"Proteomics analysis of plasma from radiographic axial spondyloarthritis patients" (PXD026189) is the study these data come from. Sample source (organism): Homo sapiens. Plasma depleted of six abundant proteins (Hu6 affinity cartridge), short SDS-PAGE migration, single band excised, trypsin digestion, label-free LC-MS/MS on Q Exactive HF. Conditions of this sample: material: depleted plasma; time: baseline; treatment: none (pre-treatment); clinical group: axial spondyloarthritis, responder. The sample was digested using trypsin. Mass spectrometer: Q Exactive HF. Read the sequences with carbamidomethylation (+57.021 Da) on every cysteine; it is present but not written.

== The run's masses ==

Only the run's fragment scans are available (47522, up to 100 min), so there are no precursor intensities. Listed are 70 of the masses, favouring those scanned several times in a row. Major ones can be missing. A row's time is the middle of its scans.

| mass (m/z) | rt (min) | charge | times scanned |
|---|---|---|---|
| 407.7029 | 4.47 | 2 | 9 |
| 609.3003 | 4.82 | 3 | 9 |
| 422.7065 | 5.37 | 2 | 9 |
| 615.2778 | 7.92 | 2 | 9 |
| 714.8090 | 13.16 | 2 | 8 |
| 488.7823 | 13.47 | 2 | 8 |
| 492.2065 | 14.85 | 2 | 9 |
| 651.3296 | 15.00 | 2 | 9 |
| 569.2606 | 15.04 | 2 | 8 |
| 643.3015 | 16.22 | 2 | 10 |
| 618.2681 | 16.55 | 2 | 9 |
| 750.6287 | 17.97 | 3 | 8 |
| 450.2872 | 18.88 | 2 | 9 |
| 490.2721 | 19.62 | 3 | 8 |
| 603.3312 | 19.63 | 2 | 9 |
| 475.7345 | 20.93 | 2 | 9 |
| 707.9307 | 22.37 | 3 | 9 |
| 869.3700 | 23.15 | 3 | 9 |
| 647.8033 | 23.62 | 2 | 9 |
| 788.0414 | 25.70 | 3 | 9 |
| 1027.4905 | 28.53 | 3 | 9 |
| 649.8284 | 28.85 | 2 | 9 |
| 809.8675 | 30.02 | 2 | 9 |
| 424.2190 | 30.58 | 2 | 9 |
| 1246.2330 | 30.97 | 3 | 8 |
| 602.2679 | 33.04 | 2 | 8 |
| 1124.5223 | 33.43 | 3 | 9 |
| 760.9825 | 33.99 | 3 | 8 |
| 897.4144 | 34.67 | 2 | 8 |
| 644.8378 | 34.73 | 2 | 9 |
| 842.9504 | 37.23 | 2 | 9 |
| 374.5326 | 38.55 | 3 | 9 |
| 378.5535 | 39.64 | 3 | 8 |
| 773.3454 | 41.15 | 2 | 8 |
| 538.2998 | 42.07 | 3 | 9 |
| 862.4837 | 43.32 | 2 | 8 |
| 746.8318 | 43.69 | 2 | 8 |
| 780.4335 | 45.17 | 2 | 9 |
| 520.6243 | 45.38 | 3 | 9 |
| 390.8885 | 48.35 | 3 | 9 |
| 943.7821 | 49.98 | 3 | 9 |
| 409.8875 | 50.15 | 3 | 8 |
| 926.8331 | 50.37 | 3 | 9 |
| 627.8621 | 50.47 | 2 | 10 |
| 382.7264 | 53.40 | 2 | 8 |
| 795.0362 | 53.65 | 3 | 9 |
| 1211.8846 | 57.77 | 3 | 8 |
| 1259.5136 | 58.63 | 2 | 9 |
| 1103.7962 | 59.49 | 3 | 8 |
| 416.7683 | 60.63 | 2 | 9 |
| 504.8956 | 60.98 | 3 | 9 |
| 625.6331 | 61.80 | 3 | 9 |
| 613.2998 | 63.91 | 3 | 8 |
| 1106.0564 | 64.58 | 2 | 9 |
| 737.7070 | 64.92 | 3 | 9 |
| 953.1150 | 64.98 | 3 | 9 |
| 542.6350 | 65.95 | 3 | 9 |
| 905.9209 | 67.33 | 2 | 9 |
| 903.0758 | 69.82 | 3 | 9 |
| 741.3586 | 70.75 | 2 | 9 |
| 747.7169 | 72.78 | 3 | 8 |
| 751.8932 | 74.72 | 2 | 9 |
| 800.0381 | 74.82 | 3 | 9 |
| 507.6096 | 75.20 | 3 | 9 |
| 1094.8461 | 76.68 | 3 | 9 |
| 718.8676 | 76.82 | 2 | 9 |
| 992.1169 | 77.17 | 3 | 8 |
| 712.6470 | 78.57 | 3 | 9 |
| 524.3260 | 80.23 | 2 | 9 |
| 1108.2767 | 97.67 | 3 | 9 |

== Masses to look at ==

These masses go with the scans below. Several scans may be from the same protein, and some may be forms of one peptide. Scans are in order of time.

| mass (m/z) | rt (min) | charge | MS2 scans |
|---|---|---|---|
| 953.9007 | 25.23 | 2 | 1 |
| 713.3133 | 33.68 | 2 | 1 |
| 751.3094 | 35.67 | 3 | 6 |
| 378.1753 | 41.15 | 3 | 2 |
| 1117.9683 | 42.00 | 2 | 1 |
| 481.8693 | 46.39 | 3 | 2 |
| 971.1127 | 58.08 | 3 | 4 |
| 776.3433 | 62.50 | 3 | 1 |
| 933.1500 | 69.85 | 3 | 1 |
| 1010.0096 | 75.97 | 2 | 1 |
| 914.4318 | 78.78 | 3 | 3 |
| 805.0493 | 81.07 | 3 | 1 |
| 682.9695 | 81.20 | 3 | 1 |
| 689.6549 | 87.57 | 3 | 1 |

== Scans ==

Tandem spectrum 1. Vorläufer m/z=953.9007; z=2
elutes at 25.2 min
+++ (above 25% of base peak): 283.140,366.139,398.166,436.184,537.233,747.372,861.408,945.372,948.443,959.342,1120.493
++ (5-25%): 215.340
Suggested sequence: PGQDTCQGDSGGPLTCEK
Chance of being right: 90%
Protein: Factor VII-activating protease (HABP2, Q14520)
Matched peaks:
| m/z | ion |
|---|---|
| 283.140 | b3 |
| 398.166 | b4 |
| 436.184 | y3 |
| 537.233 | y4 |
| 747.372 | y6 |
| 861.408 | y8 |
| 948.443 | y9 |
| 959.342 | b9 |
| 1120.493 | y11 |

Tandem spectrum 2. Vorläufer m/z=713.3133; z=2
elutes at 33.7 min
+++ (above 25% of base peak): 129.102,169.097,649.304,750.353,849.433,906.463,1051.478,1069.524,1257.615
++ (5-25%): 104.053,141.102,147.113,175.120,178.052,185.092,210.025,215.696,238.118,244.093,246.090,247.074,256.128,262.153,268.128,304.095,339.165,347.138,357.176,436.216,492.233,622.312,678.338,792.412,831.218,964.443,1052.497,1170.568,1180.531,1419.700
Suggested sequence: MDGASN[Deamidated]VTCINSR
Chance of being right: 90%
Protein: Complement factor H (CFH, P08603)
Matched peaks:
| m/z | ion |
|---|---|
| 104.053 | Imm-M |
| 175.120 | y1 |
| 244.093 | internal DGA |
| 247.074 | b2 |
| 262.153 | y2 |
| 304.095 | b3 |
| 649.304 | y5 |
| 750.353 | y6 |
| 849.433 | y7 |
| 964.443 | y8 |
| 1051.478 | y9 |

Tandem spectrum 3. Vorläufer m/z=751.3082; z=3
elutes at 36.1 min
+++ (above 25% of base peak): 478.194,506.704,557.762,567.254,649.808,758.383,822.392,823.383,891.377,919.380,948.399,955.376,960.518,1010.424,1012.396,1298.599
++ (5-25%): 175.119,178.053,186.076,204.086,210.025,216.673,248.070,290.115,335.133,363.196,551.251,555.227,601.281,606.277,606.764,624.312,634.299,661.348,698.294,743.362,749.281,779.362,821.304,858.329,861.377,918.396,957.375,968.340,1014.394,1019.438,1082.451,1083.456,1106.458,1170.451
Suggested sequence: KEDSCQ[Deamidated]LGYSAGPCMGM[Oxidation]TSR
Chance of being right: 65%
Alternatives: KEDSCQLGYSAGPCMGM[Oxidation]TSR at M+1 (confidence 10%)
The extra dalton could be deamidation or an isotope peak.
Protein: Protein AMBP (AMBP, P02760), if the peptide is right
Matched peaks for the first candidate:
| m/z | ion |
|---|---|
| 175.119 | y1 |
| 363.196 | y3 |
| 478.194 | y8 2+ |
| 506.704 | y9 2+ |
| 567.254 | y5 |
| 634.299 | y6-CH4SO |
| 698.294 | y6 |
| 749.281 | b6 |
| 858.329 | y7 |
| 891.377 | y8-CH4SO |
| 919.380 | b8 |
| 948.399 | y9-CH4SO |
| 955.376 | y8 |
| 1012.396 | y9 |
| 1019.438 | y10-CH4SO |
| 1082.451 | b9 |
| 1170.451 | y11 |

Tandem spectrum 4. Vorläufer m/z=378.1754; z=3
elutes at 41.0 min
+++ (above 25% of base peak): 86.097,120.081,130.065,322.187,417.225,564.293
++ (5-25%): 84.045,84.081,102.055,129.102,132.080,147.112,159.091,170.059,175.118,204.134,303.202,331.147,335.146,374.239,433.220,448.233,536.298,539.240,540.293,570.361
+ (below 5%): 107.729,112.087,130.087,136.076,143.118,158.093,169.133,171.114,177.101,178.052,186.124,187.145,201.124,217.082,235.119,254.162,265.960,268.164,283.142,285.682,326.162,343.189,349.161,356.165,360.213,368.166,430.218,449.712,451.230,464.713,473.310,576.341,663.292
Suggested sequence: none found
Some peaks fit a peptide that may have been co-isolated: RPYFPVAVGK/3 at m/z 378.55, with y1 147.112, y2 204.134, b2 254.162, y3 303.202, y4 374.239, b3 417.225, y5 473.310, b4 564.293, y6 570.361

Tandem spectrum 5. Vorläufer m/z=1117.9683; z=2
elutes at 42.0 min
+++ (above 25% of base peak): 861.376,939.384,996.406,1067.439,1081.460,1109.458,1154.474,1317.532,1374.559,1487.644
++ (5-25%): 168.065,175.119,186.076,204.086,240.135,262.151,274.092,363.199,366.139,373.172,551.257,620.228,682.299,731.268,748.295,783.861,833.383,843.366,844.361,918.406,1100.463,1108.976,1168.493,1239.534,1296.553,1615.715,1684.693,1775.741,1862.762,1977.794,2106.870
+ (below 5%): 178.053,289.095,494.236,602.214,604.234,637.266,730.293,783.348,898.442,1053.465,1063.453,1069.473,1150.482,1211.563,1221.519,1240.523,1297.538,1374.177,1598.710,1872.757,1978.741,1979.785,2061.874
Suggested sequence: KEDSCQLGYSAGPCMGMTSR
Chance of being right: 99%
Protein: Protein AMBP (AMBP, P02760)
Matched peaks:
| m/z | ion |
|---|---|
| 175.119 | y1 |
| 240.135 | b2-H2O |
| 262.151 | y2 |
| 289.095 | internal CQ |
| 363.199 | y3 |
| 373.172 | b3 |
| 494.236 | y4 |
| 551.257 | y5 |
| 620.228 | b5 |
| 682.299 | y6 |
| 731.268 | b6-NH3 |
| 748.295 | b6 |
| 833.383 | a7 |
| 843.366 | b7-H2O |
| 861.376 | b7 |
| 918.406 | b8 |
| 939.384 | y8 |
| 996.406 | y9 |
| 1053.465 | a9 |
| 1063.453 | b9-H2O |
| 1067.439 | y10 |
| 1081.460 | b9 |
| 1108.976 | precursor-H2O 2+ |
| 1109.458 | precursor-NH3 2+ |
| 1150.482 | b10-H2O |
| 1154.474 | y11 |
| 1168.493 | b10 |
| 1221.519 | b11-H2O |
| 1239.534 | b11 |
| 1296.553 | b12 |
| 1317.532 | y12 |
| 1374.559 | y13 |
| 1487.644 | y14 |
| 1615.715 | y15 |
| 1684.693 | b15 |
| 1775.741 | y16 |
| 1862.762 | y17 |
| 1872.757 | b17 |
| 1977.794 | y18 |

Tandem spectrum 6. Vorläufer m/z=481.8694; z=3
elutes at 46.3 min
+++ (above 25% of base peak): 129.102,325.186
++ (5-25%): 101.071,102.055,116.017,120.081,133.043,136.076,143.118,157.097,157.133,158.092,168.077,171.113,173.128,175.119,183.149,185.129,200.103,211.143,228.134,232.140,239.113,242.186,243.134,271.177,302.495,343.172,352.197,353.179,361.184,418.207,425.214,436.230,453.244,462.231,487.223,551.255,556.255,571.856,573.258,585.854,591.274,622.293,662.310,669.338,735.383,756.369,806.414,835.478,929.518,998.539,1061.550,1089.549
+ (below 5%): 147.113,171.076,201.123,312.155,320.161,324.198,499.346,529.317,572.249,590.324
Suggested sequence: M[Oxidation]SDVEENNFEGR at M+1
Chance of being right: 60%
Protein: Transformer-2 protein homolog alpha (TRA2A, Q13595), if the peptide is right
Matched peaks:
| m/z | ion |
|---|---|
| 102.055 | Imm-E |
| 120.081 | Imm-F |
| 158.092 | y1-NH3 |
| 171.076 | b2-CH4SO |
| 175.119 | y1 |
| 232.140 | y2 |
| 343.172 | y3-H2O |
| 361.184 | y3 |
| 622.293 | y5 |

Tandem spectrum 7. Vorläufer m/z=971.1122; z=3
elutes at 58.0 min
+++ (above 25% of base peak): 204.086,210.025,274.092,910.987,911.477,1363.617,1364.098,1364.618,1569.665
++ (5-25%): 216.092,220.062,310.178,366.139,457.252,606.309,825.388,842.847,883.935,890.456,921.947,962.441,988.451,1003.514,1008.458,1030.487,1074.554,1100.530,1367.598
Suggested sequence: SPPEISHGVVAHMSDSYQ[Deamidated]YGEEVTYK
Chance of being right: 70%
Alternatives: SPPEISHGVVAHMSDSYQYGEEVTYK at M+1 (confidence 20%)
The extra dalton could be deamidation or an isotope peak.
Protein: Complement factor H (CFH, P08603)
Matched peaks for the first candidate:
| m/z | ion |
|---|---|
| 310.178 | y2 |
| 606.309 | b12 2+ |
| 825.388 | y7 |
| 962.441 | b18 2+ |
| 988.451 | y8 |
| 1003.514 | b10 |
| 1074.554 | b11 |
| 1364.098 | y24 2+ |
| 1367.598 | y11 |
| 1569.665 | y13 |

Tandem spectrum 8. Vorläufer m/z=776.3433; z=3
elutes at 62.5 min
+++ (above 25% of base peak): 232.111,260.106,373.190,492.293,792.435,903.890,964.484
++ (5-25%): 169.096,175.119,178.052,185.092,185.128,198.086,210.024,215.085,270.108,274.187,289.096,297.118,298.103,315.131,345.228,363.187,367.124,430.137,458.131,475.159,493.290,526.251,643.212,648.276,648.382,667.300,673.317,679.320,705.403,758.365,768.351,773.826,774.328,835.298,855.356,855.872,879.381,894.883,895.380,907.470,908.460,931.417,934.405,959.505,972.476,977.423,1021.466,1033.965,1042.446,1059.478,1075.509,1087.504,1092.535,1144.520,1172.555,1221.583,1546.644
Suggested sequence: CVLFPYGGCQGN[Deamidated]GNKFYSEK at M+1
Chance of being right: 90%
Protein: Protein AMBP (AMBP, P02760)
Matched peaks:
| m/z | ion |
|---|---|
| 232.111 | a2 |
| 260.106 | b2 |
| 289.096 | internal CQ |
| 363.187 | y3 |
| 373.190 | b3 |
| 526.251 | y4 |
| 673.317 | y5 |
| 773.826 | y14 2+ |
| 774.328 | y14 2+ 13C |
| 855.356 | y15 2+ |
| 894.883 | y16-H2O 2+ |
| 895.380 | y16-NH3 2+ |
| 903.890 | y16 2+ |
| 972.476 | y8 |
| 977.423 | y17 2+ |
| 1033.965 | y18 2+ |
| 1087.504 | y9 |
| 1144.520 | y10 |
| 1546.644 | y14 |

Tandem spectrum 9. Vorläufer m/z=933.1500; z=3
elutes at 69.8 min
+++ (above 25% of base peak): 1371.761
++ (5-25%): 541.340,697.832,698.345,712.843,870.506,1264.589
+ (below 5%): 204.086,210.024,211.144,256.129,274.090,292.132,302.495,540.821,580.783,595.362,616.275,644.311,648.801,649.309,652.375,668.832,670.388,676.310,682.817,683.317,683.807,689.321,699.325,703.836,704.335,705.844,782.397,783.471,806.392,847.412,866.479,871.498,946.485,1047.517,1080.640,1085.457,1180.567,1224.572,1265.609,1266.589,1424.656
Suggested sequence: no peptide assigned

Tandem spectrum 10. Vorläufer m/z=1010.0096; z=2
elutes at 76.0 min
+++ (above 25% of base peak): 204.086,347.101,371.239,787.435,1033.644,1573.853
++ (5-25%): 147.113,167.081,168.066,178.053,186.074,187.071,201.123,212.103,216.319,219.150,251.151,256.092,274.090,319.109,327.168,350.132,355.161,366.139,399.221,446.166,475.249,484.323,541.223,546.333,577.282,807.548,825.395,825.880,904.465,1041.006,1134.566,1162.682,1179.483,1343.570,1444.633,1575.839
Suggested sequence: GECVPGEQEPEPILIPRV
Chance of being right: 90%
Protein: Protein AMBP (AMBP, P02760)
Matched peaks:
| m/z | ion |
|---|---|
| 187.071 | b2 |
| 319.109 | a3 |
| 347.101 | b3 |
| 355.161 | internal QEP |
| 371.239 | y3 |
| 446.166 | b4 |
| 484.323 | y4 |
| 541.223 | internal PGEQE |
| 787.435 | y14 2+ |
| 807.548 | y7 |
| 1033.644 | y9 |
| 1162.682 | y10 |
| 1573.853 | y14 |

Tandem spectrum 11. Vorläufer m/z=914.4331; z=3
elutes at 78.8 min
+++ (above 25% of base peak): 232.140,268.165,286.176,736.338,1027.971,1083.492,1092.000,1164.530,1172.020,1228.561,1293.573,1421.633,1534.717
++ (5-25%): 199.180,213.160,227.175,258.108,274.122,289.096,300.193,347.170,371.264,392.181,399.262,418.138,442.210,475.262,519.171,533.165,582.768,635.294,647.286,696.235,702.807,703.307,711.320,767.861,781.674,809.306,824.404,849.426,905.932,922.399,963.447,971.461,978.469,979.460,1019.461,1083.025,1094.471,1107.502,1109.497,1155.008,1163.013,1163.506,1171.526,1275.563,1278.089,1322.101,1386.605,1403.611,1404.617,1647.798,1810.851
Suggested sequence: VSVLCQEN[Deamidated]YLIQEGEEITCKDGR
Chance of being right: 98%
Protein: Complement factor H (CFH, P08603)
Matched peaks:
| m/z | ion |
|---|---|
| 199.180 | internal LI-CO |
| 213.160 | internal VL |
| 227.175 | internal LI |
| 232.140 | y2 |
| 258.108 | internal QE |
| 268.165 | b3-H2O |
| 274.122 | internal LC |
| 286.176 | b3 |
| 289.096 | internal CQ |
| 300.193 | internal SVL |
| 347.170 | y3 |
| 371.264 | a4 |
| 392.181 | internal N[Deamidated]YL |
| 399.262 | b4 |
| 418.138 | internal CQE |
| 475.262 | y4 |
| 533.165 | internal CQEN[Deamidated] |
| 582.768 | y10 2+ |
| 635.294 | y5 |
| 647.286 | y11 2+ |
| 702.807 | y12-NH3 2+ |
| 703.307 | y12-NH3 2+ 13C |
| 711.320 | y12 2+ |
| 736.338 | y6 |
| 767.861 | y13 2+ |
| 824.404 | y14 2+ |
| 849.426 | y7 |
| 905.932 | y15 2+ |
| 963.447 | y16 2+ |
| 978.469 | y8 |
| 1019.461 | y17-NH3 2+ |
| 1027.971 | y17 2+ |
| 1083.492 | y18-NH3 2+ |
| 1092.000 | y18 2+ |
| 1094.471 | b9 |
| 1107.502 | y9 |
| 1163.013 | y19-H2O 2+ |
| 1163.506 | y19-NH3 2+ |
| 1164.530 | y10 |
| 1172.020 | y19 2+ |
| 1228.561 | y20 2+ |
| 1275.563 | y11-H2O |
| 1278.089 | y21 2+ |
| 1293.573 | y11 |
| 1403.611 | y12-H2O |
| 1404.617 | y12-NH3 |
| 1421.633 | y12 |
| 1534.717 | y13 |
| 1647.798 | y14 |
| 1810.851 | y15 |

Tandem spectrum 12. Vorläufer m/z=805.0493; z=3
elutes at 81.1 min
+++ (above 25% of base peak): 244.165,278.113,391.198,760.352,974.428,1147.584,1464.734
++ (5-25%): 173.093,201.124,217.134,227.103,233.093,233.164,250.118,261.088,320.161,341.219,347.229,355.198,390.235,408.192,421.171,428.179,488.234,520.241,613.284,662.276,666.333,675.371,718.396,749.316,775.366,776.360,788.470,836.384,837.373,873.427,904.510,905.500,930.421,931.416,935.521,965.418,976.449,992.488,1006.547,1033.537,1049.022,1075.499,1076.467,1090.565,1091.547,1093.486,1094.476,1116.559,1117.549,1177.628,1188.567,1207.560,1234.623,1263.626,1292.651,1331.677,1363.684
Suggested sequence: VSVLCQEN[Deamidated]YLIQEGEEITCK
Chance of being right: 35%
Alternatives: VSVLCQENYLIQ[Deamidated]EGEEITCK (confidence 25%); VSVLCQ[Deamidated]ENYLIQEGEEITCK (confidence 25%)
The site of the modification is ambiguous.
Protein: Complement factor H (CFH, P08603)
Matched peaks for the first candidate:
| m/z | ion |
|---|---|
| 408.192 | y3 |
| 836.384 | y7 |
| 931.416 | b8 |
| 965.418 | y8 |
| 1076.467 | b9-H2O |
| 1093.486 | y9 |
| 1094.476 | b9 |
| 1188.567 | y10-H2O |
| 1207.560 | b10 |

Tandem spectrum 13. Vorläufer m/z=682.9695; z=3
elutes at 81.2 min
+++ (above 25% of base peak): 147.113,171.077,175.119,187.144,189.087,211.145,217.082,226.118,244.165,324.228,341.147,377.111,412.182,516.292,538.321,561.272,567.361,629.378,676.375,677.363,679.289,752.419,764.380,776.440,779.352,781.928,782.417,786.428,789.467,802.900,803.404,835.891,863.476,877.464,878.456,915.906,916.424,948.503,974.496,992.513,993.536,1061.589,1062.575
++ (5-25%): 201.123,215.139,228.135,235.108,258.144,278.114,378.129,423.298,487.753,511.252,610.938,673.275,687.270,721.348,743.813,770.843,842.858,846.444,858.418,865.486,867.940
Suggested sequence: TDCLSLPSFENAIPMGEK plus a potassium ion in place of a proton (+37.956 Da), site not determined
Chance of being right: 40%
Protein: Complement factor H (CFH, P08603), if the peptide is right
Matched peaks:
| m/z | ion |
|---|---|
| 147.113 | y1 |
| 189.087 | a2 |
| 217.082 | b2 |
| 258.144 | y2-H2O |
| 377.111 | b3 |
| 561.272 | y5 |
| 610.938 | y16 3+ |
| 679.289 | y12 2+ |
| 770.843 | y14-NH3 2+ |
| 779.352 | y14 2+ |
| 835.891 | y15 2+ |
| 915.906 | y16 2+ |

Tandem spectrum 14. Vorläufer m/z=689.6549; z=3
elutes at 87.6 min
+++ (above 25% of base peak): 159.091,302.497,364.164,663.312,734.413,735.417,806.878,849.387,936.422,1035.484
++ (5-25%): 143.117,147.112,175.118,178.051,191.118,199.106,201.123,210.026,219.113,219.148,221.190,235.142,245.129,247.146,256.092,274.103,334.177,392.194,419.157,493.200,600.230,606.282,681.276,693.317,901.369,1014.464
Suggested sequence: DGTYYVYGIVSWGLECGK
Chance of being right: 99%
Protein: Factor VII-activating protease (HABP2, Q14520)
Matched peaks:
| m/z | ion |
|---|---|
| 147.112 | y1 |
| 159.091 | Imm-W |
| 256.092 | b3-H2O |
| 274.103 | b3 |
| 334.177 | internal YGI |
| 364.164 | y3 |
| 419.157 | b4-H2O |
| 493.200 | y4 |
| 600.230 | b5 |
| 606.282 | y5 |
| 663.312 | y6 |
| 681.276 | b6-H2O |
| 849.387 | y7 |
| 901.369 | b8-H2O |
| 936.422 | y8 |
| 1014.464 | b9-H2O |
| 1035.484 | y9 |

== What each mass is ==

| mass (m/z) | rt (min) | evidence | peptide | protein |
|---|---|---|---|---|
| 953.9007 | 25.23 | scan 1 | PGQDTCQGDSGGPLTCEK | HABP2 |
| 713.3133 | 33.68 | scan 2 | MDGASN[Deamidated]VTCINSR | CFH |
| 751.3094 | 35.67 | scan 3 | KEDSCQ[Deamidated]LGYSAGPCMGM[Oxidation]TSR (uncertain) | AMBP, if the peptide is right |
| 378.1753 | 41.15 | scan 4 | unknown | - |
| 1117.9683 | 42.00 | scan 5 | KEDSCQLGYSAGPCMGMTSR | AMBP |
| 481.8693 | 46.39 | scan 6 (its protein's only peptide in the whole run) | M[Oxidation]SDVEENNFEGR at M+1 (uncertain) | TRA2A, if the peptide is right (rests on one peptide) |
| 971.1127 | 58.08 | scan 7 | SPPEISHGVVAHMSDSYQ[Deamidated]YGEEVTYK (uncertain) | CFH |
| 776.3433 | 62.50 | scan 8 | CVLFPYGGCQGN[Deamidated]GNKFYSEK at M+1 | AMBP |
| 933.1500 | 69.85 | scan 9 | unknown | - |
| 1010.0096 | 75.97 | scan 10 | GECVPGEQEPEPILIPRV | AMBP |
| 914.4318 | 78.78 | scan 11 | VSVLCQEN[Deamidated]YLIQEGEEITCKDGR | CFH |
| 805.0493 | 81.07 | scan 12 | VSVLCQEN[Deamidated]YLIQEGEEITCK (site uncertain) | CFH |
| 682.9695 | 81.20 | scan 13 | TDCLSLPSFENAIPMGEK with a potassium ion in place of a proton (+37.956 Da) (unlocalised) (only a guess) | CFH, if the peptide is right |
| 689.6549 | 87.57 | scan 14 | DGTYYVYGIVSWGLECGK | HABP2 |

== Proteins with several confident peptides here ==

- Scans 1 and 14: 2 peptides of Factor VII-activating protease (HABP2, Q14520). These scans cover residues 500-535 of its 560 residues.
- Scans 2, 7, 11 and 12: 4 peptides of Complement factor H (CFH, P08603). These scans cover residues 835-857, 933-958 and 1024-1036 of its 1231 residues. Scan 13 may belong here too.
- Scans 5, 8 and 10: 3 peptides of Protein AMBP (AMBP, P02760). These scans cover residues 186-203, 227-246 and 312-331 of its 352 residues. Scan 3 may belong here too.